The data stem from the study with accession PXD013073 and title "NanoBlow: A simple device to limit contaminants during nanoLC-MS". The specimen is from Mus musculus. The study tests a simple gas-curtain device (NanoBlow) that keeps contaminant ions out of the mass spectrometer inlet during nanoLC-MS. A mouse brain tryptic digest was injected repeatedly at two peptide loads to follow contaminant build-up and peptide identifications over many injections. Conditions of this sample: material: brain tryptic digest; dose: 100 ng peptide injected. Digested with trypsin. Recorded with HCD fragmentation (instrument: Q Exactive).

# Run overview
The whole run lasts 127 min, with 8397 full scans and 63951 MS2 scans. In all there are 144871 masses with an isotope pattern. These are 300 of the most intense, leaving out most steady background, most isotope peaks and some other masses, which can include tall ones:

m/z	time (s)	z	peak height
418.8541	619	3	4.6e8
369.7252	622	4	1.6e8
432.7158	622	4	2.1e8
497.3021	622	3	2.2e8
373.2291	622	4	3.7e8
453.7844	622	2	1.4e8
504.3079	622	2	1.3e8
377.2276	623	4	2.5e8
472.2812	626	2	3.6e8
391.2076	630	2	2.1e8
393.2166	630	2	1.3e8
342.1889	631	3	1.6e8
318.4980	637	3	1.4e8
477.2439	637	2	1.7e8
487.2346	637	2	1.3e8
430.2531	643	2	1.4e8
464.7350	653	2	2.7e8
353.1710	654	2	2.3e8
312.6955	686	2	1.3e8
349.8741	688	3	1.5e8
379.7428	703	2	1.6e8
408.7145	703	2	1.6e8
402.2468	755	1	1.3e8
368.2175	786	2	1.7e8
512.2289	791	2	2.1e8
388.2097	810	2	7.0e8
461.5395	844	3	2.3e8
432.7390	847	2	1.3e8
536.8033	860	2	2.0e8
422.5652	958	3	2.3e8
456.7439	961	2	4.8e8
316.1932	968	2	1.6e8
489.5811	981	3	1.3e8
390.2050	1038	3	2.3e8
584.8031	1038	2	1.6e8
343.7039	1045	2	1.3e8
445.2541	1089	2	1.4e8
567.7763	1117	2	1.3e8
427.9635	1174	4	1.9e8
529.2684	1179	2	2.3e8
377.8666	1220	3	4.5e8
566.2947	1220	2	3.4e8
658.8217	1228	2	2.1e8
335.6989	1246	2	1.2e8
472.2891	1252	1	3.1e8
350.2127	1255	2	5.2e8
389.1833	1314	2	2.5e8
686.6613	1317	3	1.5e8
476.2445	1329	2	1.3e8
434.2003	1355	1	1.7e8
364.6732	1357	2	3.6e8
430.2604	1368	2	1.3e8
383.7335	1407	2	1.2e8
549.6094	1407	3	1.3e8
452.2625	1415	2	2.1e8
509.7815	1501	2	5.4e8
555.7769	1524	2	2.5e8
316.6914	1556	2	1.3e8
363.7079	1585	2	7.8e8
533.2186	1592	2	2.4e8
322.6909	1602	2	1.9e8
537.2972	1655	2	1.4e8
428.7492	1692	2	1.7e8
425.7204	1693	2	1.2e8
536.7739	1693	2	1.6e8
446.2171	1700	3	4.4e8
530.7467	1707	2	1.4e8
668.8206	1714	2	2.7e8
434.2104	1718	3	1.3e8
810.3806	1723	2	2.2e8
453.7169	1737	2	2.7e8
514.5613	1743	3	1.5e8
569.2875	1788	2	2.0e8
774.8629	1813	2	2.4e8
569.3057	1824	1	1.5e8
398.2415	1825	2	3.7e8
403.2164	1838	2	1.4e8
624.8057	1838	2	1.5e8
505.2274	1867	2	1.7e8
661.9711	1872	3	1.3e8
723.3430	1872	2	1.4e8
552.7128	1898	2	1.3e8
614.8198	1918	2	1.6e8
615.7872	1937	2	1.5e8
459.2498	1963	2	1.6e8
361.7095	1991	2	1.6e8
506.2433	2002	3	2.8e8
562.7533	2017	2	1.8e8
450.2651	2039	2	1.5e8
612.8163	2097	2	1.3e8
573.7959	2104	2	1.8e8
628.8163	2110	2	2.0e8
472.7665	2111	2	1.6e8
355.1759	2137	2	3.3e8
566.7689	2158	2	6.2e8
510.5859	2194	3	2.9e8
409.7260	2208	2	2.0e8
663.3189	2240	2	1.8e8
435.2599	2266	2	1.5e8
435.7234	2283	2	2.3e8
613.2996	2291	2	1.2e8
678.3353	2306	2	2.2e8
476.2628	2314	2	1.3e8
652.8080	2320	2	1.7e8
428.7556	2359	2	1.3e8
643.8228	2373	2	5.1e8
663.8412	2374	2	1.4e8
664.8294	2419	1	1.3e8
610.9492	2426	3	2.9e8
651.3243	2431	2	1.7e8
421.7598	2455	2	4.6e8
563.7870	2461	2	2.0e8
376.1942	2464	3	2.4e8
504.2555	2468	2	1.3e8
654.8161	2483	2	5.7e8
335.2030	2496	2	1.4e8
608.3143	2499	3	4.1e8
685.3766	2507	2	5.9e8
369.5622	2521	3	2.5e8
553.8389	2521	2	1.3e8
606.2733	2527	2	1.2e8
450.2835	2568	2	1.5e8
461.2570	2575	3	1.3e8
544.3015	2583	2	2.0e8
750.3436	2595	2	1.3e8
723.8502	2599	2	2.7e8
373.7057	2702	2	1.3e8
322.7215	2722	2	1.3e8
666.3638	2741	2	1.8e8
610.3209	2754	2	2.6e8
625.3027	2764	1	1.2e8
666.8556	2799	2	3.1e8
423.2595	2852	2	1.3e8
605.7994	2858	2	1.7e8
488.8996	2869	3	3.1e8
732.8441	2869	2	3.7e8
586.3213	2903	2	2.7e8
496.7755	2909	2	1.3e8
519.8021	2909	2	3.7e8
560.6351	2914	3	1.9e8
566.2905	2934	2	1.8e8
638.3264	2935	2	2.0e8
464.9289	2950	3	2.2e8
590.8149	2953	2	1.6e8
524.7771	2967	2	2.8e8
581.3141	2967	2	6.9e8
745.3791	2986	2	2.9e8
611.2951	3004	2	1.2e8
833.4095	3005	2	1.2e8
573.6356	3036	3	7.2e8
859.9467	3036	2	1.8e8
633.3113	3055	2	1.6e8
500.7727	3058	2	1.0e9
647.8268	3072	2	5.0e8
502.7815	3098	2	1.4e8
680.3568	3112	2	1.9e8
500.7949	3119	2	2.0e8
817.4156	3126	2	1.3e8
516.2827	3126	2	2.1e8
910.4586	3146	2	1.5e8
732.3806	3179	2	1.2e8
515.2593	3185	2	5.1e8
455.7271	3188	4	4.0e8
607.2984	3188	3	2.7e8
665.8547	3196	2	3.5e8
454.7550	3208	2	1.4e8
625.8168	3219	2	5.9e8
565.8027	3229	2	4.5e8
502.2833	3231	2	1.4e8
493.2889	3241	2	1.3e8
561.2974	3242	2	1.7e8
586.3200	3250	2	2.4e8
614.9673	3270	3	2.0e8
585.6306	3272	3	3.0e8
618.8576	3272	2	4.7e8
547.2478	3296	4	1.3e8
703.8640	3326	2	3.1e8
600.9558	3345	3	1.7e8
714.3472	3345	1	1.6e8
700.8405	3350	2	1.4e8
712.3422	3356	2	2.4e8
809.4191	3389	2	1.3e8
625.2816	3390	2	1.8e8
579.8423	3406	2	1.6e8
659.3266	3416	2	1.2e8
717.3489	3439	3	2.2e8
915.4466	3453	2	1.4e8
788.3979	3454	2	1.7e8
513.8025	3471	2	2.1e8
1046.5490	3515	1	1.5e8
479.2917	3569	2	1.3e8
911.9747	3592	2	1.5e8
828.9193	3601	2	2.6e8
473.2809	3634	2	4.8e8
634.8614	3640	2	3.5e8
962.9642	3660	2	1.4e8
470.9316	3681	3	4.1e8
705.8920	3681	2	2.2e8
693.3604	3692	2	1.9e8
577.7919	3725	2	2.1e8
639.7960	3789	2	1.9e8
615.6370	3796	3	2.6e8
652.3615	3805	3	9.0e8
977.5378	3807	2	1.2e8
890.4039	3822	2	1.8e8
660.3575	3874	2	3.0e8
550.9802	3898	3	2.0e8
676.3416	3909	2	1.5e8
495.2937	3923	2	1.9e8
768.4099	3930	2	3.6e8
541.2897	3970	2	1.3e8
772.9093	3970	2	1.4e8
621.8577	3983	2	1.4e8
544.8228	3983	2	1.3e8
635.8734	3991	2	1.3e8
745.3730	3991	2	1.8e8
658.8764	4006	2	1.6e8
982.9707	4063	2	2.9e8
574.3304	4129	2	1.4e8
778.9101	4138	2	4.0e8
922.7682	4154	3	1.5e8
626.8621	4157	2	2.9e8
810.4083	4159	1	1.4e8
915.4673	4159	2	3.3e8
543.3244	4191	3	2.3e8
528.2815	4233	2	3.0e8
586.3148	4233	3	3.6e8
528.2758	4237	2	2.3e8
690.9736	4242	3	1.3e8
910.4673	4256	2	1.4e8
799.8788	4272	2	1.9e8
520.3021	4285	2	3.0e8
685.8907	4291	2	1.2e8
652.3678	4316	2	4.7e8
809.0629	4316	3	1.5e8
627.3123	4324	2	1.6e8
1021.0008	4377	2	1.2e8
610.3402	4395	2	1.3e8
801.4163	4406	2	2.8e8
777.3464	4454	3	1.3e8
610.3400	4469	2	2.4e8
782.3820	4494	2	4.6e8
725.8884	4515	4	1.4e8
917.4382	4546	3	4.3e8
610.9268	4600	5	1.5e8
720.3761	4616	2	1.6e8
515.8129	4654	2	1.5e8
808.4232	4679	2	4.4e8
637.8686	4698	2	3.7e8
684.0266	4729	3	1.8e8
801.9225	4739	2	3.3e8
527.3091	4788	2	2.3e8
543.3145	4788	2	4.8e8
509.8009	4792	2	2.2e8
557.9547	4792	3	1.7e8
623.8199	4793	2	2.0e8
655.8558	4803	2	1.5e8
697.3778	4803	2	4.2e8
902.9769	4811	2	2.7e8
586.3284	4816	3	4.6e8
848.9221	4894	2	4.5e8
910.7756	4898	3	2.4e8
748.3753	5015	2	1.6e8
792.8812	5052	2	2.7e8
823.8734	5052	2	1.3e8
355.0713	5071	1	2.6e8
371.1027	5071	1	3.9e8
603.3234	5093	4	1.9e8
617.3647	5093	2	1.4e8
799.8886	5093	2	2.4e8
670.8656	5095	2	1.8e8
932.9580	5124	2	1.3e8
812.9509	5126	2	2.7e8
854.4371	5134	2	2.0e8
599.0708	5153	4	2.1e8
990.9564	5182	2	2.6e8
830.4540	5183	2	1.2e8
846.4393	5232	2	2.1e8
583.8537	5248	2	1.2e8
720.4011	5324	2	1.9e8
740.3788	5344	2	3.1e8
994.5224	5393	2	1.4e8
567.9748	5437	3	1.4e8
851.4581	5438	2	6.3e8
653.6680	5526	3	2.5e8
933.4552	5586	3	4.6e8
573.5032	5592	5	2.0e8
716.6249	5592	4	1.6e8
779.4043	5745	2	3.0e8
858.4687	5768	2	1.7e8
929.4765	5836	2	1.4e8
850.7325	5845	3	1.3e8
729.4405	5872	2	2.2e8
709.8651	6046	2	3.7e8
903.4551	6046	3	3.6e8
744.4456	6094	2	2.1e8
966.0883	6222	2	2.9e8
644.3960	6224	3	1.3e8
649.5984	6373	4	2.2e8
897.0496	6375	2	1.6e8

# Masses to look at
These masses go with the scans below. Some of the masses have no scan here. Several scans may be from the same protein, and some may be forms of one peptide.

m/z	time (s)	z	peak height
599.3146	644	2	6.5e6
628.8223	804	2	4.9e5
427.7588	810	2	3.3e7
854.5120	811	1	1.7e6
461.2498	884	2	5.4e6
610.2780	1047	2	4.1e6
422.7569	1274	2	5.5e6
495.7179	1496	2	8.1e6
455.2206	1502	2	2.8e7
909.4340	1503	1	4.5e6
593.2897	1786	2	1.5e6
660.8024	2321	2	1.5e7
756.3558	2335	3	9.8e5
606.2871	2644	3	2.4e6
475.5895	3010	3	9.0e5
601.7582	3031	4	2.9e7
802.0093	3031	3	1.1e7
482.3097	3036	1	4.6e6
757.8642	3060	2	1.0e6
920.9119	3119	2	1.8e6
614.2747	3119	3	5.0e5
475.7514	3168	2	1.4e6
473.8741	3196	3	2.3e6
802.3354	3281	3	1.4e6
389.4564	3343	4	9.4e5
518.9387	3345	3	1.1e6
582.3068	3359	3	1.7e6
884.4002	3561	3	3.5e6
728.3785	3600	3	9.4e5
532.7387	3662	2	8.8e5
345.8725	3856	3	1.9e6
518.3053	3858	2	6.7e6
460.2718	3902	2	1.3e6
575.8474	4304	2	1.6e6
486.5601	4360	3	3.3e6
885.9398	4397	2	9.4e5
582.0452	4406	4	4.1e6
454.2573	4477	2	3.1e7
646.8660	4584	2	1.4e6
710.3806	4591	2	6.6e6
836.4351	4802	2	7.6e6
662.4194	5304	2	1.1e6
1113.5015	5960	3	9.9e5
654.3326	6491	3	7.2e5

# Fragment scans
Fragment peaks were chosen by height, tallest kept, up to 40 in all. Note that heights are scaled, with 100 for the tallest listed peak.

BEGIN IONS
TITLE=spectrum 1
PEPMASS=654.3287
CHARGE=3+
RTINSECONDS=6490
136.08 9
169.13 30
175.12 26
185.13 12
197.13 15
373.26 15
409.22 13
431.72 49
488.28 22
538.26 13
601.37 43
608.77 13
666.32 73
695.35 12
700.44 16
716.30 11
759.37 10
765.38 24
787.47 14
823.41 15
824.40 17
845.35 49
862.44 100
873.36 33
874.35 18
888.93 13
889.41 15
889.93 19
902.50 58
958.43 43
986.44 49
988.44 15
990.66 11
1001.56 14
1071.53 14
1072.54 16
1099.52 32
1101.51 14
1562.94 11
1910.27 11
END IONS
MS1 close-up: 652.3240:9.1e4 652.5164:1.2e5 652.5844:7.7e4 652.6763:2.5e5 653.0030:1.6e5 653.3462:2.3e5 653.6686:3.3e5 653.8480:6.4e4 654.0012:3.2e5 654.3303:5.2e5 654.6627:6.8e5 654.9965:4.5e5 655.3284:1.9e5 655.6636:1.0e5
Annotated peaks: 169.13 [internal PV-CO], 175.12 [y(1)+], 185.13 [b(2)+], 197.13 [internal PV], 409.22 [y(3)+], 431.72 [y(8)++], 538.26 [y(4)+], 666.32 [y(6)+], 759.37 [y(13)++], 765.38 [y(7)+], 823.41 [y(14)++], 862.44 [y(8)+], 873.36 [b(7)+], 888.93 [y(15)++], 986.44 [b(8)+], 1071.53 [a(9)+], 1072.54 [a(9)+ isotope], 1099.52 [b(9)+]
Rank 1: LAMQEFMILPVGAESFR plus a sodium ion in place of a proton (+21.982 Da), site not determined
Probability: 0.90

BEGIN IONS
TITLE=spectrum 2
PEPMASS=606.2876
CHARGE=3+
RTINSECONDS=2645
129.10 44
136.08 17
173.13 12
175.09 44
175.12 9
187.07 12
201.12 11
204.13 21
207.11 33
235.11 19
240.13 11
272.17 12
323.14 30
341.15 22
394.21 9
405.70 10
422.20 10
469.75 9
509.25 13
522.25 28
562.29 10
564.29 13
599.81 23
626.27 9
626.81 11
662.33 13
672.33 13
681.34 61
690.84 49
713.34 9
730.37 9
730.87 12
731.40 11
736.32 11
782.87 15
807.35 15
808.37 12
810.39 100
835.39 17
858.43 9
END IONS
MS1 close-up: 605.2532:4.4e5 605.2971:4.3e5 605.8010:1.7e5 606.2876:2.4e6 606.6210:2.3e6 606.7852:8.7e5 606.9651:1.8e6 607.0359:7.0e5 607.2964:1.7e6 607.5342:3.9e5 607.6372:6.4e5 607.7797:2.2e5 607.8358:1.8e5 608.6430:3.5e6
Annotated peaks: 136.08 [imm(Y)], 175.12 [y(1)+], 187.07 [internal EG], 207.11 [a(2)+], 235.11 [b(2)+], 405.70 [y(8)++], 469.75 [y(9)++], 509.25 [y(5)+], 562.29 [y(11)++], 626.81 [y(12)++], 662.33 [y(13)++], 690.84 [y(14)++], 713.34 [y(7)+], 782.87 [y(15)-H2O++], 810.39 [y(8)+], 835.39 [y(16)++]
Rank 1: FSW(ox)GAEGQKPGFGYGGR
Probability: 0.90

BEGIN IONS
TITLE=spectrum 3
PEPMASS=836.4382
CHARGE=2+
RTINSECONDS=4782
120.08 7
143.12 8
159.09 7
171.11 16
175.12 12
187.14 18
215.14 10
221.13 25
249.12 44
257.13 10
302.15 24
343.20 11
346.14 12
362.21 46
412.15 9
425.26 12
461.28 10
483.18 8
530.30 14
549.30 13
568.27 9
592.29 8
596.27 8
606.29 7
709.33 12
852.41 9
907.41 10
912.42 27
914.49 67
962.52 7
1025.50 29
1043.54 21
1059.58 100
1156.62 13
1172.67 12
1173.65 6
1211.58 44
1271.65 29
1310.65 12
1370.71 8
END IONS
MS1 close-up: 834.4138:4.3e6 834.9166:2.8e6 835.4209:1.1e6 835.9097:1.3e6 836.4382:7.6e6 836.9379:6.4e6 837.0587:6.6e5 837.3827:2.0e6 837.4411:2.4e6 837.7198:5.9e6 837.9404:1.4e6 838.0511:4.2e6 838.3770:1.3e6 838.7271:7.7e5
Annotated peaks: 120.08 [imm(F)], 159.09 [imm(W)], 175.12 [y(1)+], 221.13 [a(2)+], 249.12 [b(2)+], 362.21 [b(3)+], 425.26 [y(3)+], 461.28 [b(4)+], 606.29 [y(9)++], 912.42 [y(7)+], 1025.50 [y(8)+], 1211.58 [y(9)+], 1310.65 [y(10)+]
Rank 1: TFLVWINEEDHLR
Probability: 0.90

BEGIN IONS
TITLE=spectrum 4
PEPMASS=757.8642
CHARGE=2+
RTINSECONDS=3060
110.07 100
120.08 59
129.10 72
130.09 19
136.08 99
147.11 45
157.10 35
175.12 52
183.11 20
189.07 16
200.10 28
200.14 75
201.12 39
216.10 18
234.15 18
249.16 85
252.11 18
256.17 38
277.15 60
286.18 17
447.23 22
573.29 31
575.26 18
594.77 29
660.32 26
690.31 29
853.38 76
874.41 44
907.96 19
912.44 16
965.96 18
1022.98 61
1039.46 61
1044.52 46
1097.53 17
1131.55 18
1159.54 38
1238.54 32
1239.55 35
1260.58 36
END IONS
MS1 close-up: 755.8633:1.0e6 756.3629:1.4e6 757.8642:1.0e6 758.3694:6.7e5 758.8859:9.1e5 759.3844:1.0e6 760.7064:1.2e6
Annotated peaks: 136.08 [imm(Y)], 175.12 [y(1)+], 249.16 [a(2)+], 277.15 [b(2)+], 447.23 [y(4)+], 575.26 [y(9)-H2O++], 690.31 [y(6)+], 853.38 [y(7)+], 1039.46 [y(8)+], 1238.54 [y(10)+], 1239.55 [y(10)+ isotope]
Rank 1: YLAQWYNETNGR
Probability: 0.99

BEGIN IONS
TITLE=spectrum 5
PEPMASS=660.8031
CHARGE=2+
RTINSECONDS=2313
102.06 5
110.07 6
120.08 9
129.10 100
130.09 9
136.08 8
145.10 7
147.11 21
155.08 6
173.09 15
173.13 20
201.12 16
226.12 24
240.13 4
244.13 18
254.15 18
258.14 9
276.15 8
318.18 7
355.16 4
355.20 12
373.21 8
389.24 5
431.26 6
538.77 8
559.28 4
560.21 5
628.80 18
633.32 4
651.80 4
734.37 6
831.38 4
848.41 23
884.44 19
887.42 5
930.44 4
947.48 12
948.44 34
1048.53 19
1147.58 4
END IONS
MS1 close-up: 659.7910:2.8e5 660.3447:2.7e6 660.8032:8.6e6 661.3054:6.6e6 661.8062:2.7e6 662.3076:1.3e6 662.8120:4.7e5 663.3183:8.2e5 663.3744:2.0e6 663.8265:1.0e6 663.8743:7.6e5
Annotated peaks: 102.06 [imm(E)], 129.10 [y(1)-H2O+], 130.09 [y(1)-NH3+], 147.11 [y(1)+], 173.13 [a(2)+], 201.12 [b(2)+], 258.14 [y(2)-H2O+], 276.15 [y(2)+], 389.24 [y(3)+], 559.28 [b(5)+], 628.80 [precursor-CH4SO++], 651.80 [precursor-H2O++]
Rank 1: TVTEQN(-nh3)M(ox)EIEK
Probability: 0.50
Lower-ranked matches: TVTEQ(-nh3)NM(ox)EIEK (0.20); none of these (0.30)
Same sequence; the site is what is uncertain.

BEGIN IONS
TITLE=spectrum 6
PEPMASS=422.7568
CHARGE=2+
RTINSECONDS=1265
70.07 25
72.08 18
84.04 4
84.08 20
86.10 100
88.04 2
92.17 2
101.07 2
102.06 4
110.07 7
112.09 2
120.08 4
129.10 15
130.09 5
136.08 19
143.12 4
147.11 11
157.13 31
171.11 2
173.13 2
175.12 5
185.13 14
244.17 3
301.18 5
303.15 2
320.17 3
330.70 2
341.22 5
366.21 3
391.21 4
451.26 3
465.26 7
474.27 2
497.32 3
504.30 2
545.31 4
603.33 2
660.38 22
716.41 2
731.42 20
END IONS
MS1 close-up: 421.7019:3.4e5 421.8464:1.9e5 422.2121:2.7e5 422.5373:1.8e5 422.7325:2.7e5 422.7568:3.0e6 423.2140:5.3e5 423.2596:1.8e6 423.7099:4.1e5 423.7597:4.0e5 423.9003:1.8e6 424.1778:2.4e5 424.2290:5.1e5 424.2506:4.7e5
Annotated peaks: 70.07 [imm(P)], 84.08 [imm(K-NH3)], 86.10 [imm(L/I)], 112.09 [imm(R-NH3)], 129.10 [y(1)-H2O+], 130.09 [y(1)-NH3+], 136.08 [imm(Y)], 147.11 [y(1)+], 157.13 [a(2)+], 185.13 [b(2)+], 244.17 [y(2)+], 301.18 [b(5)++], 320.17 [internal YR], 330.70 [y(5)++], 341.22 [y(3)+], 366.21 [y(6)++], 391.21 [internal AYR], 497.32 [y(4)+], 504.30 [b(4)+], 660.38 [y(5)+], 731.42 [y(6)+]
Rank 1: LAYRPPK
Probability: 0.99

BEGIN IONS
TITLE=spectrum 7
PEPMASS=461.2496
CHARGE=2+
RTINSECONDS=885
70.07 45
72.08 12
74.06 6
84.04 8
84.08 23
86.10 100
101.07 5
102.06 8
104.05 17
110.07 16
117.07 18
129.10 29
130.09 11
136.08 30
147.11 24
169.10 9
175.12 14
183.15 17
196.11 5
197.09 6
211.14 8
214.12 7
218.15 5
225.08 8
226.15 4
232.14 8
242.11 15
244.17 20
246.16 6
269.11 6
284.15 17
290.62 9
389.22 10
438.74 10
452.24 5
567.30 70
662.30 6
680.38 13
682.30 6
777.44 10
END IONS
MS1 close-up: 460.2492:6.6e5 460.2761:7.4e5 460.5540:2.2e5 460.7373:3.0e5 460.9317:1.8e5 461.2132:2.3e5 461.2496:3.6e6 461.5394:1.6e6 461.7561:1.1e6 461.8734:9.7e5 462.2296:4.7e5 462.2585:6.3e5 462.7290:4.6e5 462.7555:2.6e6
Annotated peaks: 70.07 [imm(P)], 86.10 [imm(L/I)], 110.07 [imm(H)], 117.07 [a(1)+], 175.12 [y(1)+], 183.15 [internal PL-CO], 211.14 [internal PL], 214.12 [a(2)+], 242.11 [b(2)+], 246.16 [y(2)+], 284.15 [y(5)++], 389.22 [y(7)++], 567.30 [y(5)+], 680.38 [y(6)+], 777.44 [y(7)+]
Rank 1: (cam)-SPLPSHAR
Probability: 0.80
Lower-ranked matches: none of these (0.20)

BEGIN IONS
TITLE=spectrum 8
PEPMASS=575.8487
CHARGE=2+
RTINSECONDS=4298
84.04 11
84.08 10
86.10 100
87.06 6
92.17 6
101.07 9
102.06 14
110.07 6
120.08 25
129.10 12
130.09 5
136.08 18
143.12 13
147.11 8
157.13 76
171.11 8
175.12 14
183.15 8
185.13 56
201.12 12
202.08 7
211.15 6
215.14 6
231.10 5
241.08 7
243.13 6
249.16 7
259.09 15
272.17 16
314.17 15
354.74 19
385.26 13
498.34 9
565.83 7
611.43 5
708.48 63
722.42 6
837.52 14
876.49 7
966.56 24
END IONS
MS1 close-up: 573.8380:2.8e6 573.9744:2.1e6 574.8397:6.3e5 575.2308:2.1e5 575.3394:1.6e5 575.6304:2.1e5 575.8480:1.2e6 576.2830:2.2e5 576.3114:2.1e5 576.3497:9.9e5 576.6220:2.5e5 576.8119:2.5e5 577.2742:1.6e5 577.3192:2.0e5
Annotated peaks: 84.04 [imm(E-H2O)], 86.10 [imm(L/I)], 102.06 [imm(E)], 157.13 [a(2)+], 175.12 [y(1)+], 183.15 [internal PL-CO], 185.13 [b(2)+], 211.15 [internal PL], 215.14 [internal LE-CO], 231.10 [internal EE-CO], 241.08 [internal EE-H2O], 243.13 [internal LE], 259.09 [internal EE], 272.17 [y(2)+], 314.17 [b(3)+], 354.74 [y(6)++], 385.26 [y(3)+], 498.34 [y(4)+], 611.43 [y(5)+], 708.48 [y(6)+], 837.52 [y(7)+], 966.56 [y(8)+]
Rank 1: ALEEPLLLPR
Probability: 0.99

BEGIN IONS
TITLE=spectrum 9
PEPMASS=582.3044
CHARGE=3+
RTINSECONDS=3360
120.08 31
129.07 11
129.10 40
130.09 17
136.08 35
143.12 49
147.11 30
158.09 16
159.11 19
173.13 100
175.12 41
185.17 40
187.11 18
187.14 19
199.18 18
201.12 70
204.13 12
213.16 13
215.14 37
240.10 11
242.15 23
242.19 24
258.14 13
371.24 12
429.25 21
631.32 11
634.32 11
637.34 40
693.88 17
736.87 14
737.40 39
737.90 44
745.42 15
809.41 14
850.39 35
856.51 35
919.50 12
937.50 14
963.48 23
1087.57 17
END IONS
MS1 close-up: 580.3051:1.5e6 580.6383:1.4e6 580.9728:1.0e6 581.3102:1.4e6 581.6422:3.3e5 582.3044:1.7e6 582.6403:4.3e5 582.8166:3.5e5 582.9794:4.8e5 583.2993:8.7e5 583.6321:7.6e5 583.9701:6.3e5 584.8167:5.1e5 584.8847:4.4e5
Annotated peaks: 158.09 [y(1)-NH3+], 175.12 [y(1)+], 637.34 [y(11)++], 693.88 [y(12)++], 737.40 [y(13)++], 737.90 [y(13)++ isotope], 1087.57 [y(9)+]
Rank 1: GDVSISVEEGKENLLR
Probability: 0.90

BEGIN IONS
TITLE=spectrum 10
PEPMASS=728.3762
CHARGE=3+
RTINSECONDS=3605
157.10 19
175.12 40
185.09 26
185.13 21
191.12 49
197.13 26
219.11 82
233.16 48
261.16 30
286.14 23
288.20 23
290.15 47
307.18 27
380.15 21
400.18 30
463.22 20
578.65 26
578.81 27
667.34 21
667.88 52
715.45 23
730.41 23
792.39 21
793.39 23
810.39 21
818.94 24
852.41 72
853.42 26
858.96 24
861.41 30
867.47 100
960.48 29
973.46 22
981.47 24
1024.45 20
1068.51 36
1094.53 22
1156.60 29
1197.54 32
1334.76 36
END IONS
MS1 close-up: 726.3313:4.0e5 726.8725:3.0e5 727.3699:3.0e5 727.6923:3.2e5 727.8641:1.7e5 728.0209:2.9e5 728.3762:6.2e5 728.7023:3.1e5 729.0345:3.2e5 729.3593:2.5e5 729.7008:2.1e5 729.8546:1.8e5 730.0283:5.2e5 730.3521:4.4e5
Annotated peaks: 175.12 [y(1)+], 191.12 [a(2)+], 219.11 [b(2)+], 288.20 [y(2)+], 290.15 [b(3)+], 400.18 [internal PSSQ], 667.88 [y(13)++], 715.45 [y(7)+], 818.94 [y(16)++], 858.96 [y(17)-NH3++], 867.47 [y(17)++], 1334.76 [y(13)+]
Rank 1: AFAC(cam)PSSQPLSNAHGTGLVIR
Probability: 0.90

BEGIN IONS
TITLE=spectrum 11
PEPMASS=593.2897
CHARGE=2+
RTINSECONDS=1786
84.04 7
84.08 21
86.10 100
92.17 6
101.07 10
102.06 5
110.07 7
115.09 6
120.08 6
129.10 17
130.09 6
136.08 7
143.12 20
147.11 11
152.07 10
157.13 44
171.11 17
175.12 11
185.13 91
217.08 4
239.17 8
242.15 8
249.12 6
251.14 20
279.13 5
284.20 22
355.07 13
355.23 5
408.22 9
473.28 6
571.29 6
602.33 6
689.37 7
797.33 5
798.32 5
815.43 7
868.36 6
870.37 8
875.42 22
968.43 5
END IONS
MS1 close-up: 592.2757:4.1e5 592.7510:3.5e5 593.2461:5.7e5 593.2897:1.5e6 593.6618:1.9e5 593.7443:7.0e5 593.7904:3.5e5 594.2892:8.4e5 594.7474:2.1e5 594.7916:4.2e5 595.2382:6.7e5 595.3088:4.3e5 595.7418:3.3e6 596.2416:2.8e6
Annotated peaks: no ion series assigned
Rank 1: no reliable match

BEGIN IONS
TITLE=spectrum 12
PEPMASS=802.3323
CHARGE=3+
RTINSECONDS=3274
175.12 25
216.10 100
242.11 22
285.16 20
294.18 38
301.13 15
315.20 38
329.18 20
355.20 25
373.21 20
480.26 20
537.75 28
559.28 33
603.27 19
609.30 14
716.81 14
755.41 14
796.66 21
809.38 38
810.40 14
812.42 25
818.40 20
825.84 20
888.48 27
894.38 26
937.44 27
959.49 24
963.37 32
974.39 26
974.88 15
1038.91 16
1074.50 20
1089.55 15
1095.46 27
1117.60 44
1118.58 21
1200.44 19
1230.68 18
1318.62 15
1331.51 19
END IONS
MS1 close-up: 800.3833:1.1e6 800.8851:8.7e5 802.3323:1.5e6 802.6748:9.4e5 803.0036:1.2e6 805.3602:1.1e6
Annotated peaks: 216.10 [b(2)+], 294.18 [y(2)+], 329.18 [b(3)+], 480.26 [y(3)+], 537.75 [y(8)++], 603.27 [y(9)++], 609.30 [y(4)+], 796.66 [precursor-NH3+++], 809.38 [y(6)+], 825.84 [y(13)++], 894.38 [y(14)++], 937.44 [y(7)+], 963.37 [b(16)++], 974.39 [y(15)++], 1038.91 [y(16)++], 1074.50 [y(8)+], 1095.46 [y(17)++], 1200.44 [b(10)+], 1331.51 [b(11)+]
Rank 1: SQLEC(cam)HSDQN(deam)MHQAEEWFK
Probability: 0.70
Lower-ranked matches: SQLEC(cam)HSDQ(deam)NMHQAEEWFK (0.25)
Same sequence; the site is what is uncertain.

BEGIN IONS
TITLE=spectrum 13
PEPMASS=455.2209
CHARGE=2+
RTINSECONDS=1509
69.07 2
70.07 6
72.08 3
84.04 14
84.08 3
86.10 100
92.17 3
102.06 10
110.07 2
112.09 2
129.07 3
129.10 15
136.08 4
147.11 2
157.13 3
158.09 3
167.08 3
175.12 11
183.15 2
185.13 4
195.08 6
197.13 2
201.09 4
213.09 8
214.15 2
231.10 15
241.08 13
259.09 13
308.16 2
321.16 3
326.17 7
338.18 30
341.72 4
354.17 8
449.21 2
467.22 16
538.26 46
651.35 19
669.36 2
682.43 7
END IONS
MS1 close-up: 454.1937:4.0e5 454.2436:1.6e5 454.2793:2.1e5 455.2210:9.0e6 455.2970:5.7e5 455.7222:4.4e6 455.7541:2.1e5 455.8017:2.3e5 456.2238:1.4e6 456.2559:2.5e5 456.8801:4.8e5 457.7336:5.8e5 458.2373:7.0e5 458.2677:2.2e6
Annotated peaks: 84.04 [imm(E-H2O)], 86.10 [imm(L/I)], 102.06 [a(1)+], 112.09 [imm(R-NH3)], 136.08 [imm(Y)], 157.13 [internal IA-CO], 158.09 [y(1)-NH3+], 175.12 [y(1)+], 185.13 [internal IA], 201.09 [internal AE], 231.10 [a(2)+], 241.08 [b(2)-H2O+], 259.09 [b(2)+], 321.16 [y(2)-NH3+], 338.18 [y(2)+], 354.17 [b(3)-H2O+], 449.21 [y(3)-H2O+], 467.22 [y(3)+], 538.26 [y(4)+], 651.35 [y(5)+]
Rank 1: EEIAEYR
Probability: 0.99

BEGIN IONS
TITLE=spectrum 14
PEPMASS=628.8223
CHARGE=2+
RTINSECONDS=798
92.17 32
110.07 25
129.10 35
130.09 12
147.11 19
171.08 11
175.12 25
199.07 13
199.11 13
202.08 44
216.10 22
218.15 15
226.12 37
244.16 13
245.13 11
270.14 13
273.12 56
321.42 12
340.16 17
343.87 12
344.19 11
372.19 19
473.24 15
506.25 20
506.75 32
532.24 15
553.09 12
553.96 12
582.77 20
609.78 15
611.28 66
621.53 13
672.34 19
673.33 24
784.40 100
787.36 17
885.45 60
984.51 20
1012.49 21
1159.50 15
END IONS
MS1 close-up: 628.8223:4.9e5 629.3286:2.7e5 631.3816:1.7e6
Annotated peaks: 175.12 [y(1)+], 202.08 [b(3)+], 245.13 [a(4)+], 273.12 [b(4)+], 344.19 [a(5)+], 372.19 [b(5)+], 473.24 [b(6)+], 784.40 [y(6)+], 885.45 [y(7)+], 984.51 [y(8)+]
Rank 1: SGGAVTPQQQQR
Probability: 0.90

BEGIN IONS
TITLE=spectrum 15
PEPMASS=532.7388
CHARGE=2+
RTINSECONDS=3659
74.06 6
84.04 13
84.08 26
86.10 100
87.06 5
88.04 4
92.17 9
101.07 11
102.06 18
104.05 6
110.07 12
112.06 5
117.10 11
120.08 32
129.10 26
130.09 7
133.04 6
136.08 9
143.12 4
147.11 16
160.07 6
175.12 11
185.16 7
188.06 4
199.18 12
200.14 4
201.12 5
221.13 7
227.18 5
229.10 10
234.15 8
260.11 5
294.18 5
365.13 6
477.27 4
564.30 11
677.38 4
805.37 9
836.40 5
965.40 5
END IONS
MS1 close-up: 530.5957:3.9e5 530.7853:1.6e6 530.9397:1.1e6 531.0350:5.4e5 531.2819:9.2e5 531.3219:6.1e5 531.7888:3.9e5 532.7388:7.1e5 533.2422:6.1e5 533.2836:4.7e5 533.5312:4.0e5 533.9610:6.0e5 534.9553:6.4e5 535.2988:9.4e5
Annotated peaks: 84.08 [imm(K-NH3)], 120.08 [imm(F)], 129.10 [y(1)-H2O+], 130.09 [y(1)-NH3+], 133.04 [imm(C(cam))], 147.11 [y(1)+], 260.11 [b(2)+], 294.18 [y(2)+], 805.37 [y(6)+], 965.40 [y(7)+]
Rank 1: VC(cam)C(cam)GFFFK
Probability: 0.99

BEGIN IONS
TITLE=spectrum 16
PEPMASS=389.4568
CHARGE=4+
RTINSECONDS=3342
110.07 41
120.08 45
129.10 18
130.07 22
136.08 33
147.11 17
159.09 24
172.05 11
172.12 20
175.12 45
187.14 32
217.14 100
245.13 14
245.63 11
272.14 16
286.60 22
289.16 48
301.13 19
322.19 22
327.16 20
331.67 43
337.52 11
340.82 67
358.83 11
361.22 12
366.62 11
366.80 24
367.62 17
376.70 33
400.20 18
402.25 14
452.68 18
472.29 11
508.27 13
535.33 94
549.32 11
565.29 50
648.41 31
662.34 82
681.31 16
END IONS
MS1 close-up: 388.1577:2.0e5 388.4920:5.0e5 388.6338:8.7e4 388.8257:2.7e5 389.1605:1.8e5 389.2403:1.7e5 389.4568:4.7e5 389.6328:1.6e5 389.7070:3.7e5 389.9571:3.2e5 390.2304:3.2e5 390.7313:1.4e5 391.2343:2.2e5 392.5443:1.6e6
Annotated peaks: 110.07 [imm(H)], 120.08 [imm(F)], 136.08 [imm(Y)], 159.09 [imm(W)], 175.12 [y(1)+], 245.13 [b(2)-H2O+], 322.19 [y(2)+], 331.67 [y(5)++], 400.20 [b(3)+], 508.27 [y(3)+], 565.29 [y(4)+], 662.34 [y(5)+]
Rank 1: VYHVGSHIPGWFR
Probability: 0.99

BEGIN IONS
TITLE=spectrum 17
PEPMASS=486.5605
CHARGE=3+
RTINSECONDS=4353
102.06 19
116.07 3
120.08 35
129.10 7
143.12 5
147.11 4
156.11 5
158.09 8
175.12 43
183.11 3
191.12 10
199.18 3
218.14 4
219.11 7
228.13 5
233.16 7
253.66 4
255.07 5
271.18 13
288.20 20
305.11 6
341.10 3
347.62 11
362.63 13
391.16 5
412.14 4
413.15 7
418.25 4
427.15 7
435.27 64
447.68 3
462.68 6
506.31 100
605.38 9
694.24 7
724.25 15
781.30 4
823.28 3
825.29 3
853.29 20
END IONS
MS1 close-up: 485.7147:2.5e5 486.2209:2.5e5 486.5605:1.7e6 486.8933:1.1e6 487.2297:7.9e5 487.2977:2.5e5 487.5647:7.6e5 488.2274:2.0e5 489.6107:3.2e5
Annotated peaks: 102.06 [imm(E)], 120.08 [imm(F)], 158.09 [y(1)-NH3+], 175.12 [y(1)+], 191.12 [internal AF-CO], 218.14 [y(3)++], 219.11 [internal AF], 228.13 [b(2)+], 253.66 [y(4)++], 271.18 [y(2)-NH3+], 288.20 [y(2)+], 418.25 [y(3)-NH3+], 435.27 [y(3)+], 506.31 [y(4)+], 605.38 [y(5)+], 724.25 [b(6)+], 825.29 [a(7)+], 853.29 [b(7)+]
Rank 1: VQSLQDEVAFLR + an iron(III) ion in place of three protons (+52.911 Da) (site open)
Probability: 0.90

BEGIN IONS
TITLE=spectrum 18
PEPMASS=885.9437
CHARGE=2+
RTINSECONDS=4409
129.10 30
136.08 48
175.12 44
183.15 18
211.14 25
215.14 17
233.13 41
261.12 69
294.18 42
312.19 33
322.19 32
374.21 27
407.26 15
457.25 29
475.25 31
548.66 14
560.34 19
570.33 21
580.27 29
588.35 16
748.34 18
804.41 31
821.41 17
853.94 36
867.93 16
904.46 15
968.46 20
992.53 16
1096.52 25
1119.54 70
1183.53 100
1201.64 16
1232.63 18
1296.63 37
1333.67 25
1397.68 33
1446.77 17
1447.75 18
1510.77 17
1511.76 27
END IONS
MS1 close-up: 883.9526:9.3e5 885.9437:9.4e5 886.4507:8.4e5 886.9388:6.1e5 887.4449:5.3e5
Annotated peaks: 136.08 [imm(Y)], 175.12 [y(1)+], 183.15 [internal PL-CO], 211.14 [internal PL], 215.14 [internal LT], 233.13 [a(2)+], 261.12 [b(2)+], 294.18 [internal PLT-H2O], 312.19 [internal PLT], 322.19 [y(2)+], 374.21 [b(3)+], 457.25 [b(4)-H2O+], 475.25 [b(4)+], 560.34 [a(5)+], 570.33 [b(5)-H2O+], 580.27 [y(4)+], 588.35 [b(5)+], 804.41 [y(13)++], 821.41 [y(6)+], 853.94 [precursor-CH4SO++], 904.46 [y(7)-CH4SO+], 968.46 [y(7)+], 1096.52 [y(8)+], 1183.53 [y(9)+], 1232.63 [y(10)-CH4SO+], 1296.63 [y(10)+], 1333.67 [y(11)-CH4SO+], 1397.68 [y(11)+], 1510.77 [y(12)+]
Rank 1: YPLTISQM(ox)QIEEFR
Probability: 0.99

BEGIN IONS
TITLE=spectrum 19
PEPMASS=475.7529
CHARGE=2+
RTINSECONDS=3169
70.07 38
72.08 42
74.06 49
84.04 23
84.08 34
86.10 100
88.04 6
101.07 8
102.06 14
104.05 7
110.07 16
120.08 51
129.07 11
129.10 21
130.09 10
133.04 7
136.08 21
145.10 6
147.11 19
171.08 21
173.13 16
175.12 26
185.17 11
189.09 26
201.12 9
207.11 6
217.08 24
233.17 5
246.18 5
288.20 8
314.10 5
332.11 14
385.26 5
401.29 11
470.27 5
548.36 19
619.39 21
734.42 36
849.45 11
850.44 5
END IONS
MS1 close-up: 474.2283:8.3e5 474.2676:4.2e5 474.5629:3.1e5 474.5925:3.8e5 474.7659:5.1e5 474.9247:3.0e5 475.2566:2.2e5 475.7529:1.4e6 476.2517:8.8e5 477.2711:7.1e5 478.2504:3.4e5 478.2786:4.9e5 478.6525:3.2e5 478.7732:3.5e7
Annotated peaks: 74.06 [a(1)+], 86.10 [imm(L/I)], 88.04 [imm(D)], 120.08 [imm(F)], 175.12 [y(1)+], 189.09 [a(2)+], 217.08 [b(2)+], 288.20 [y(2)+], 314.10 [b(3)-H2O+], 332.11 [b(3)+], 401.29 [y(3)+], 548.36 [y(4)+], 619.39 [y(5)+], 734.42 [y(6)+], 849.45 [y(7)+]
Rank 1: TDDAFILR
Probability: 0.99

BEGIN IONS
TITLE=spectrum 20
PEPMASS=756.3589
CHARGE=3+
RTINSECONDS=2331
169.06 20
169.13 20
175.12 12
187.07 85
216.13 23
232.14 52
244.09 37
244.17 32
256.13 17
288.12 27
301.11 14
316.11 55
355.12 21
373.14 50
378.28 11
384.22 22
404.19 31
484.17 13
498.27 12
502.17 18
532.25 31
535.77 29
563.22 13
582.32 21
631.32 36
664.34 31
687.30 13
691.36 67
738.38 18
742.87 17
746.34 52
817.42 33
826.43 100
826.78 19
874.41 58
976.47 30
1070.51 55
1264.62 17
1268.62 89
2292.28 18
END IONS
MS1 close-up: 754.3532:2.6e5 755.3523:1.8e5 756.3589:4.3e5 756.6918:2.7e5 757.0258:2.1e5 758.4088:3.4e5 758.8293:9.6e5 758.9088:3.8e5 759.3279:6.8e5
Annotated peaks: 169.06 [b(2)-H2O+], 175.12 [y(1)+], 187.07 [b(2)+], 216.13 [internal SK], 232.14 [y(2)+], 244.09 [internal EN], 256.13 [internal PAS], 288.12 [a(3)+], 301.11 [internal GEN], 316.11 [b(3)+], 355.12 [b(4)-H2O+], 373.14 [b(4)+], 384.22 [internal PASK], 404.19 [y(4)+], 484.17 [b(5)-H2O+], 502.17 [b(5)+], 532.25 [y(5)+], 535.77 [y(10)++], 582.32 [internal PASKPT], 631.32 [y(6)+], 746.34 [y(7)+], 817.42 [y(16)-H2O++], 826.43 [y(16)++], 874.41 [y(8)+], 976.47 [y(19)++], 1070.51 [y(10)+], 1268.62 [y(12)+]
Rank 1: (ac)-SGEGENPASKPTPVQDVQGDGR
Probability: 0.99

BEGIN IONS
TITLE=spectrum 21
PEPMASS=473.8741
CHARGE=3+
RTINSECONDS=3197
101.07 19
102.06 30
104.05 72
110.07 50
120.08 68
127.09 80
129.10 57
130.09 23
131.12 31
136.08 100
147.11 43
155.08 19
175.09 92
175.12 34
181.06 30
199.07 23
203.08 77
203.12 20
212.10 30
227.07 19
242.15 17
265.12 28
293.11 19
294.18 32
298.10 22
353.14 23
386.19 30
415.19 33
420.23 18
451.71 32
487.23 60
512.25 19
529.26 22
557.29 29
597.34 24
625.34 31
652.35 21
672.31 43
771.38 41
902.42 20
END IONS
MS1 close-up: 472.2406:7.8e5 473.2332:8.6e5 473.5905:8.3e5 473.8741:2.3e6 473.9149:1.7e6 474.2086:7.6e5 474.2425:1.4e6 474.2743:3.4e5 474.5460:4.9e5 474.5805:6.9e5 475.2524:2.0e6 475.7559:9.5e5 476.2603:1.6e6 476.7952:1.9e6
Annotated peaks: 102.06 [a(1)+], 104.05 [imm(M)], 110.07 [imm(H)], 129.10 [y(1)-H2O+], 130.09 [y(1)-NH3+], 147.11 [y(1)+], 227.07 [b(2)-H2O+], 298.10 [b(3)-H2O+], 386.19 [y(6)++], 420.23 [y(3)+], 451.71 [y(7)++], 487.23 [y(8)++], 557.29 [y(4)+], 672.31 [y(5)+], 771.38 [y(6)+], 902.42 [y(7)+]
Rank 1: EDAMAMVDHC(cam)LK
Probability: 0.99

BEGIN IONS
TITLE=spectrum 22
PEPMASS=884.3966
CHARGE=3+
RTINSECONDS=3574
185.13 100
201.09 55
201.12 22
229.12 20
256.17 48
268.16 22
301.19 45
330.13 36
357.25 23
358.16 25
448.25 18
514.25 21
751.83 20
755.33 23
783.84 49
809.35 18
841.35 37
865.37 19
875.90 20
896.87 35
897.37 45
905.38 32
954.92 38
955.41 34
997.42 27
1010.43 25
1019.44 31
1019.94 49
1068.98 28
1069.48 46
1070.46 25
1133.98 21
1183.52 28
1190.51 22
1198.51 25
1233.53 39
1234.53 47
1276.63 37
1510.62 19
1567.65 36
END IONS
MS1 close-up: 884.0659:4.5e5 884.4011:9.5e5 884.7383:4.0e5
Annotated peaks: 185.13 [b(2)+], 201.09 [internal AE], 201.12 [internal EV-CO], 229.12 [internal EV], 256.17 [b(3)+], 301.19 [y(3)+], 330.13 [internal AEE], 358.16 [internal EEV], 514.25 [b(5)+], 755.33 [y(13)++], 783.84 [y(14)++], 841.35 [y(15)++], 896.87 [y(16)-NH3++], 897.37 [y(16)-NH3++ isotope], 905.38 [y(16)++], 954.92 [y(17)++], 1010.43 [y(18)-H2O++], 1019.44 [y(18)++], 1019.94 [y(18)++ isotope], 1068.98 [y(19)++], 1069.48 [y(19)++ isotope], 1183.52 [y(10)+], 1233.53 [y(22)++]
Rank 1: ALAEEVEVQDGPNDDGEM(ox)FMRPGK via the M+1 peak
Probability: 0.75
Lower-ranked matches: ALAEEVEVQ(deam)DGPNDDGEM(ox)FMRPGK (0.05); ALAEEVEVQ(deam)DGPNDDGEMFM(ox)RPGK (0.05); none of these (0.15)

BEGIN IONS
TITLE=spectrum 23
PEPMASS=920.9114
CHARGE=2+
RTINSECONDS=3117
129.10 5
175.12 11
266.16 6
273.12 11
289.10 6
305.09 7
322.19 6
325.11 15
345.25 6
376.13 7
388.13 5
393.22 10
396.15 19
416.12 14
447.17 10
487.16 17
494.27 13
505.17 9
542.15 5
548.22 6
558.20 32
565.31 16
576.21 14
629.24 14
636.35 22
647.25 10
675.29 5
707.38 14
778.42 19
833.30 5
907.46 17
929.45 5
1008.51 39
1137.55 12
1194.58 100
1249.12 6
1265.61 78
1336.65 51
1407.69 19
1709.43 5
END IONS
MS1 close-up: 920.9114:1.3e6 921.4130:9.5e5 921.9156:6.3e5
Annotated peaks: 175.12 [y(1)+], 289.10 [internal GC(cam)A], 305.09 [internal SGC(cam)], 322.19 [y(2)+], 376.13 [internal SGC(cam)A], 393.22 [y(3)+], 416.12 [b(4)-H2O+], 487.16 [b(5)-H2O+], 494.27 [y(4)+], 505.17 [b(5)+], 558.20 [b(6)-H2O+], 565.31 [y(5)+], 576.21 [b(6)+], 629.24 [b(7)-H2O+], 636.35 [y(6)+], 647.25 [b(7)+], 707.38 [y(7)+], 778.42 [y(8)+], 833.30 [b(9)+], 907.46 [y(9)+], 1008.51 [y(10)+], 1137.55 [y(11)+], 1194.58 [y(12)+], 1265.61 [y(13)+], 1336.65 [y(14)+], 1407.69 [y(15)+]
Rank 1: ESGC(cam)AAAGETEAAAATAFR
Probability: 0.99

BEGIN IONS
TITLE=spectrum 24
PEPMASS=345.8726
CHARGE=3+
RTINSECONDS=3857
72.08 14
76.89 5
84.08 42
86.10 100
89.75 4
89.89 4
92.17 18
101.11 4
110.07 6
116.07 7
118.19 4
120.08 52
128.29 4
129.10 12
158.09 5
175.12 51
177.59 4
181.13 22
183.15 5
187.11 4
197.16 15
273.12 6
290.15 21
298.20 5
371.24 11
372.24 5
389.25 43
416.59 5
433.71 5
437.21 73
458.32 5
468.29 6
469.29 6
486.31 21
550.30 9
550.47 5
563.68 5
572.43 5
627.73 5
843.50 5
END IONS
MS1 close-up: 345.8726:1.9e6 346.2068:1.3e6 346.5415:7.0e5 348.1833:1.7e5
Annotated peaks: 84.08 [imm(K-NH3)], 86.10 [imm(L/I)], 101.11 [a(1)+], 120.08 [imm(F)], 158.09 [y(1)-NH3+], 175.12 [y(1)+], 273.12 [y(2)-NH3+], 290.15 [y(2)+], 371.24 [b(3)-H2O+], 389.25 [b(3)+], 437.21 [y(3)+], 458.32 [a(4)+], 468.29 [b(4)-H2O+], 486.31 [b(4)+], 550.30 [y(4)+]
Rank 1: KFLPLFDR
Probability: 0.99

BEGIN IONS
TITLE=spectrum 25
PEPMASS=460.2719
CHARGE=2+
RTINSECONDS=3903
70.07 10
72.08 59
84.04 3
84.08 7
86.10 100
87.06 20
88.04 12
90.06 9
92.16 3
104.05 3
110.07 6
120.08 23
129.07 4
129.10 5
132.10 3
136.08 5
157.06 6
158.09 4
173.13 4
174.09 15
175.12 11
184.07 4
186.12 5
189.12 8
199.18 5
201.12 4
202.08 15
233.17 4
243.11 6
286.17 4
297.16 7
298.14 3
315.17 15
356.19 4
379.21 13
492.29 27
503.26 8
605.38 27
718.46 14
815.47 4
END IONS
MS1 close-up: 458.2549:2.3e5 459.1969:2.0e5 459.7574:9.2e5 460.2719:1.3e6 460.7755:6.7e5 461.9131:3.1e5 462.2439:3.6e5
Annotated peaks: 86.10 [imm(L/I)], 87.06 [a(1)+], 120.08 [imm(F)], 158.09 [y(1)-NH3+], 173.13 [internal SL-CO], 174.09 [a(2)+], 175.12 [y(1)+], 184.07 [b(2)-H2O+], 201.12 [internal SL], 202.08 [b(2)+], 297.16 [b(3)-H2O+], 298.14 [b(3)-NH3+], 315.17 [b(3)+], 379.21 [y(3)+], 492.29 [y(4)+], 605.38 [y(5)+], 718.46 [y(6)+]
Rank 1: NSLILGFR
Probability: 0.99

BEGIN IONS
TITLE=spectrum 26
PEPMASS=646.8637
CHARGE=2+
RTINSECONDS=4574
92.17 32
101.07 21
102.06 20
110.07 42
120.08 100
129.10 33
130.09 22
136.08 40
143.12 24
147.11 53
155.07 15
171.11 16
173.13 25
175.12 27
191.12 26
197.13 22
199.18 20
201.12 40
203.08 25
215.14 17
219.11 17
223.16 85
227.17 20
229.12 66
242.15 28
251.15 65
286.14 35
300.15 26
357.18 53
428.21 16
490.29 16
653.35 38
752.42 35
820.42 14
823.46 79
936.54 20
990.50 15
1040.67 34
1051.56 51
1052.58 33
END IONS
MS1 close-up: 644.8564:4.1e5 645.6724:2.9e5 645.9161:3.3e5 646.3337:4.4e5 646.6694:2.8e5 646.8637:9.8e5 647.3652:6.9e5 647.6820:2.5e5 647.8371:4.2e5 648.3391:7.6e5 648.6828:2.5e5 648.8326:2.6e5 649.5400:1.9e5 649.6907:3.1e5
Annotated peaks: 101.07 [a(2)+], 102.06 [imm(E)], 129.10 [y(1)-H2O+], 130.09 [y(1)-NH3+], 136.08 [imm(Y)], 147.11 [y(1)+], 242.15 [b(3)+], 286.14 [internal GID], 300.15 [internal DLA], 357.18 [b(4)+], 490.29 [y(4)+], 653.35 [y(5)+], 752.42 [y(6)+], 823.46 [y(7)+], 936.54 [y(8)+], 1051.56 [y(9)+]
Rank 1: AGIDLAVYETLK
Probability: 0.99

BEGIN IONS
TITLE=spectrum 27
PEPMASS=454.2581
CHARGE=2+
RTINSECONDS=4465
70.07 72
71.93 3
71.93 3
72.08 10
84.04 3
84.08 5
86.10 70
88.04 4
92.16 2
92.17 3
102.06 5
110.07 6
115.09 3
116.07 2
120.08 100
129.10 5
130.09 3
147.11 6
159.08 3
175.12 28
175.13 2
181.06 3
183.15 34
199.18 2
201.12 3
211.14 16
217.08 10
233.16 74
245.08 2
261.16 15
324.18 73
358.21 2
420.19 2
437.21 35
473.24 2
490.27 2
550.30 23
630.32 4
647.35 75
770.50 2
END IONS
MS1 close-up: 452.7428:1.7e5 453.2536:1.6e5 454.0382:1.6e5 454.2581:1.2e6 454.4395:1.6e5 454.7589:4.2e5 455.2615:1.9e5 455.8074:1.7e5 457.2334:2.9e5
Relative to scan 24, the neutral mass is about 128.09 Da lighter. Recurring here: scan 24's y(1)+, y(3)+ and y(4)+. Moved by the same mass: that scan's b(3)+ to 261.16 (b(2)+ here), b(4)+ to 358.21 (b(3)+ here).
Annotated peaks: 70.07 [imm(P)], 86.10 [imm(L/I)], 88.04 [imm(D)], 120.08 [imm(F)], 175.12 [y(1)+], 183.15 [internal LP-CO], 211.14 [internal LP], 233.16 [a(2)+], 261.16 [b(2)+], 324.18 [y(5)++], 358.21 [b(3)+], 420.19 [y(3)-NH3+], 437.21 [y(3)+], 473.24 [internal PLFD], 550.30 [y(4)+], 630.32 [y(5)-NH3+], 647.35 [y(5)+]
Rank 1: FLPLFDR
Probability: 0.95

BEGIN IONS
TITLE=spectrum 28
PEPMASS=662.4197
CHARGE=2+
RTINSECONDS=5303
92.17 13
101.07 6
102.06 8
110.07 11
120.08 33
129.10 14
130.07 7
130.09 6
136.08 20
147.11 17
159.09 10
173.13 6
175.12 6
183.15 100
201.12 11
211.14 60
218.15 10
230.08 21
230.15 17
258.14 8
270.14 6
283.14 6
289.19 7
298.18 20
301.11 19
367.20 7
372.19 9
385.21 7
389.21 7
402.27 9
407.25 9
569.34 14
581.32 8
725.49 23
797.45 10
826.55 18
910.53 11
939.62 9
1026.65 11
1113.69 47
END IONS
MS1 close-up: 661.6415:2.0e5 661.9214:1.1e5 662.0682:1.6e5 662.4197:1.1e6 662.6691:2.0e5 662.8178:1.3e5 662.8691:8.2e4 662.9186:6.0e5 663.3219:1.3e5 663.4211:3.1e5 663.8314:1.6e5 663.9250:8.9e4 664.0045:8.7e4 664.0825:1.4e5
Annotated peaks: 129.10 [y(1)-H2O+], 130.09 [y(1)-NH3+], 147.11 [y(1)+], 183.15 [a(2)+], 201.12 [y(2)-NH3+], 211.14 [b(2)+], 218.15 [y(2)+], 289.19 [y(3)+], 298.18 [b(3)+], 367.20 [b(4)-H2O+], 385.21 [b(4)+], 402.27 [y(4)+], 581.32 [b(6)-H2O+], 725.49 [y(7)+], 826.55 [y(8)+], 939.62 [y(9)+], 1026.65 [y(10)+], 1113.69 [y(11)+]
Rank 1: PLSSLTPLILAAK
Probability: 0.50
Lower-ranked matches: PLSSLTPLIIAAK (0.50)
The sequence fits with Ile and with Leu.

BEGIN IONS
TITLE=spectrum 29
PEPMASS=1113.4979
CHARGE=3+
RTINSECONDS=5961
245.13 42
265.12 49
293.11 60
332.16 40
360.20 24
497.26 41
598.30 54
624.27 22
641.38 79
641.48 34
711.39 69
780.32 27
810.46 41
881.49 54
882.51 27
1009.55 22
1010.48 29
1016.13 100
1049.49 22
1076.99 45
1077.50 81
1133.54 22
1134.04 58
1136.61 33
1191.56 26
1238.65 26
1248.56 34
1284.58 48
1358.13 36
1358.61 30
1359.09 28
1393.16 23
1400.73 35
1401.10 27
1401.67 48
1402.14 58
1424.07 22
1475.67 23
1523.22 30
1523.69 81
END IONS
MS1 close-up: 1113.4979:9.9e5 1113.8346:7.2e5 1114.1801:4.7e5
Annotated peaks: 245.13 [internal PF], 265.12 [a(2)+], 293.11 [b(2)+], 332.16 [internal PFS], 360.20 [y(3)+], 497.26 [y(4)+], 598.30 [y(5)+], 624.27 [b(5)+], 711.39 [y(6)+], 810.46 [y(7)+], 881.49 [y(8)+], 1009.55 [y(9)+], 1016.13 [y(27)+++], 1077.50 [y(19)++], 1134.04 [y(20)++], 1191.56 [y(21)++], 1284.58 [y(23)++], 1358.13 [y(24)++], 1400.73 [y(12)+], 1523.69 [y(27)++]
Rank 1: YEPFSFADDIGSNN(deam)C(cam)GYYDLQAVLTHQGR
Probability: 0.35
Lower-ranked matches: YEPFSFADDIGSN(deam)NC(cam)GYYDLQAVLTHQGR (0.35); none of these (0.30)
Same sequence; the site is what is uncertain.

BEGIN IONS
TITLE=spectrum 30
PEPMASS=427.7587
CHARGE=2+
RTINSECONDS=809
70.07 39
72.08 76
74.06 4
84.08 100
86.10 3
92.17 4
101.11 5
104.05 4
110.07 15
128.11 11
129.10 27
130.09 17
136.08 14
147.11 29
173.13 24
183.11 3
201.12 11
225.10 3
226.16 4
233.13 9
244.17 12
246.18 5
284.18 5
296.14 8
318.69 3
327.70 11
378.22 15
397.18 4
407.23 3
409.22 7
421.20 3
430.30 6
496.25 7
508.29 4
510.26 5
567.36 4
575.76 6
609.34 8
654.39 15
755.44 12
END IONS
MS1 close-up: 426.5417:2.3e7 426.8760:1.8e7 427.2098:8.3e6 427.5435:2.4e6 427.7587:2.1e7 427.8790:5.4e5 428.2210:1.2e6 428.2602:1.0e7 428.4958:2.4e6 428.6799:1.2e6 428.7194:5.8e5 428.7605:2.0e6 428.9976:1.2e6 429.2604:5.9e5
Annotated peaks: 72.08 [imm(V)], 74.06 [imm(T)], 84.08 [imm(K-NH3)], 86.10 [imm(L/I)], 101.11 [imm(K)], 110.07 [imm(H)], 129.10 [y(1)-H2O+], 130.09 [y(1)-NH3+], 147.11 [y(1)+], 173.13 [a(2)+], 183.11 [b(2)-H2O+], 201.12 [b(2)+], 225.10 [internal SH], 246.18 [y(2)+], 284.18 [y(5)++], 296.14 [internal SHA], 318.69 [y(6)-H2O++], 327.70 [y(6)++], 378.22 [y(7)++], 397.18 [internal TSHA], 409.22 [internal SHAI], 430.30 [y(4)+], 496.25 [b(5)+], 567.36 [y(5)+], 609.34 [b(6)+], 654.39 [y(6)+], 755.44 [y(7)+]
Rank 1: VTSHAIVK
Probability: 0.99

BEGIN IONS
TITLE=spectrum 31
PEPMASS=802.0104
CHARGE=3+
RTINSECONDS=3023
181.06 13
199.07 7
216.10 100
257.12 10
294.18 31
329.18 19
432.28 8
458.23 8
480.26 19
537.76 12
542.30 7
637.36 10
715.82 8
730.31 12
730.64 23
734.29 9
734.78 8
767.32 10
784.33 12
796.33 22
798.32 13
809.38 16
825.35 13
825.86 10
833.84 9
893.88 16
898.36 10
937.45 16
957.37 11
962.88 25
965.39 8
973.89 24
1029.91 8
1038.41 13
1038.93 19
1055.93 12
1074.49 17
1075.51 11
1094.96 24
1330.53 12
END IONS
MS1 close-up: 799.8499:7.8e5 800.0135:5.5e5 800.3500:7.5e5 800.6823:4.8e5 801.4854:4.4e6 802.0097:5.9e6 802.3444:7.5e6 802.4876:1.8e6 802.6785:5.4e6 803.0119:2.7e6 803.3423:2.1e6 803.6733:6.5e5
Annotated peaks: 199.07 [b(2)-NH3+], 216.10 [b(2)+], 294.18 [y(2)+], 329.18 [b(3)+], 458.23 [b(4)+], 480.26 [y(3)+], 537.76 [y(8)++], 715.82 [y(11)-NH3++], 730.31 [y(17)+++], 730.64 [y(17)+++ isotope], 734.29 [b(12)++], 796.33 [precursor-NH3+++], 798.32 [b(13)++], 809.38 [y(6)+], 825.35 [y(13)++], 833.84 [b(14)++], 893.88 [y(14)++], 898.36 [b(15)++], 937.45 [y(7)+], 957.37 [b(8)+], 962.88 [b(16)++], 965.39 [y(15)-NH3++], 973.89 [y(15)++], 1029.91 [y(16)-NH3++], 1038.41 [y(16)++], 1055.93 [b(17)++], 1074.49 [y(8)+], 1094.96 [y(17)++], 1330.53 [b(11)+]
Rank 1: SQLEC(cam)HSDQNMHQAEEWFK
Probability: 0.99

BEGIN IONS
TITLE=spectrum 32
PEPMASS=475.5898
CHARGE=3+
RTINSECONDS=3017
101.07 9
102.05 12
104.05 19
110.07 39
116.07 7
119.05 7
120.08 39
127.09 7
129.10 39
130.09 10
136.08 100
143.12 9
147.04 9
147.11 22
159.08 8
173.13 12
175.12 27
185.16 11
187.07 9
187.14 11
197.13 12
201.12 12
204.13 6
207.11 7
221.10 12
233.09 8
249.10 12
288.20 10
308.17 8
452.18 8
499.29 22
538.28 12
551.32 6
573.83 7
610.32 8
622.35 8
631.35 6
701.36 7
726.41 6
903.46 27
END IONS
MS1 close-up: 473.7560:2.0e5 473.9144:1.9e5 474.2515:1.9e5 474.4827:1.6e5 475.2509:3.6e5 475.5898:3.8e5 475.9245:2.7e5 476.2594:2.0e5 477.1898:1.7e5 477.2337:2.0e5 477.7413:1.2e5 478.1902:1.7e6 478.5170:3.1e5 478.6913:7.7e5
Annotated peaks: 101.07 [imm(Q)], 110.07 [imm(H)], 129.10 [y(1)-H2O+], 130.09 [y(1)-NH3+], 136.08 [imm(Y)], 147.11 [y(1)+], 204.13 [y(2)+], 308.17 [internal GLH], 499.29 [y(5)+], 573.83 [y(11)++], 610.32 [y(6)-NH3+], 631.35 [y(12)++], 726.41 [y(7)+]
Rank 1: YDGLHIVQPPTGK
Probability: 0.99

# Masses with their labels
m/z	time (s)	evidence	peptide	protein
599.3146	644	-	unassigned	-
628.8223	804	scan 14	SGGAVTPQQQQR	Adcy5
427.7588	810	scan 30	VTSHAIVK	Nefm
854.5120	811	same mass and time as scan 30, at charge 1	VTSHAIVK	Nefm
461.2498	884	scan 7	(cam)-SPLPSHAR (uncertain)	Mbp, if the peptide is right
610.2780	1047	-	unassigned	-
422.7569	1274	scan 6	LAYRPPK	Cyc1
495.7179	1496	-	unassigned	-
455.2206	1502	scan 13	EEIAEYR	Nefm
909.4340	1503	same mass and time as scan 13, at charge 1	EEIAEYR	Nefm
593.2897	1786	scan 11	unassigned	-
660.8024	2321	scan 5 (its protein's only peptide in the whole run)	TVTEQN(-nh3)M(ox)EIEK (uncertain)	Sclt1, if the peptide is right (rests on one peptide)
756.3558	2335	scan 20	(ac)-SGEGENPASKPTPVQDVQGDGR	Pafah1b3
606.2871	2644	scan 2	FSW(ox)GAEGQKPGFGYGGR	Mbp (or a close relative)
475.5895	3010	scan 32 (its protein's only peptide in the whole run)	YDGLHIVQPPTGK	Ubxn2b (rests on one peptide)
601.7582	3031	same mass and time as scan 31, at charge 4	SQLEC(cam)HSDQNMHQAEEWFK	Nefm
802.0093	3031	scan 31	SQLEC(cam)HSDQNMHQAEEWFK	Nefm
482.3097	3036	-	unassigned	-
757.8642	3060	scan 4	YLAQWYNETNGR	Nae1
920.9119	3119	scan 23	ESGC(cam)AAAGETEAAAATAFR	Fam177a1
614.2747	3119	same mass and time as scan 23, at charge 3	ESGC(cam)AAAGETEAAAATAFR	Fam177a1
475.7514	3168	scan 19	TDDAFILR	Clvs1 (or a close relative)
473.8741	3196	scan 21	EDAMAMVDHC(cam)LK	Matr3
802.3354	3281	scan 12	SQLEC(cam)HSDQN(deam)MHQAEEWFK (site uncertain)	Nefm
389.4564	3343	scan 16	VYHVGSHIPGWFR	Pitpnm1
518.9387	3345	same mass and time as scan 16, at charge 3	VYHVGSHIPGWFR	Pitpnm1
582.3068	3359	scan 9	GDVSISVEEGKENLLR	Eprs1
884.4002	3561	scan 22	ALAEEVEVQDGPNDDGEM(ox)FMRPGK via the M+1 peak (modification uncertain)	Cyc1
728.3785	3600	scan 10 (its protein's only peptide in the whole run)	AFAC(cam)PSSQPLSNAHGTGLVIR	Sphkap (rests on one peptide)
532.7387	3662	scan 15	VC(cam)C(cam)GFFFK	Camsap2
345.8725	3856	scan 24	KFLPLFDR	Hspe1
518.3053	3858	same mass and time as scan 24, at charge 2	KFLPLFDR	Hspe1
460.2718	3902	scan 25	NSLILGFR	Lrpprc
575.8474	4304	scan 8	ALEEPLLLPR	Adgrl1
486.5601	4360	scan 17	VQSLQDEVAFLR with an iron(III) ion in place of three protons (+52.911 Da) (unlocalised)	Nefm
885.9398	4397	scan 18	YPLTISQM(ox)QIEEFR	Ca8
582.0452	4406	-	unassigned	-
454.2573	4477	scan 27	FLPLFDR	Hspe1
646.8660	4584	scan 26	AGIDLAVYETLK	Slc25a25 (or a close relative)
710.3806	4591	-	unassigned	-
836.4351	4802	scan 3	TFLVWINEEDHLR	Ckb
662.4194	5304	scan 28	PLSSLTPLILAAK (I or L uncertain)	Pak3 (or a close relative)
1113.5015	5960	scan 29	YEPFSFADDIGSNN(deam)C(cam)GYYDLQAVLTHQGR (only a guess)	Usp14, if the peptide is right
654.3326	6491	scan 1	LAMQEFMILPVGAESFR with a sodium ion in place of a proton (+21.982 Da); the site is not settled	Eno2

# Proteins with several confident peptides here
- Scans 6 and 22: 2 peptides of Cytochrome c1, heme protein, mitochondrial (Cyc1, Q9D0M3). These scans cover residues 147-170 and 319-325 of its 325 residues.
- Scans 12, 13, 17, 30 and 31: 4 peptides of Neurofilament medium polypeptide (Nefm, P08553). These scans cover residues 222-233, 273-291, 313-319 and 835-842 of its 848 residues.
- Scans 24 and 27: 2 peptides of 10 kDa heat shock protein, mitochondrial (Hspe1, Q64433). These scans cover residues 8-15 of its 102 residues.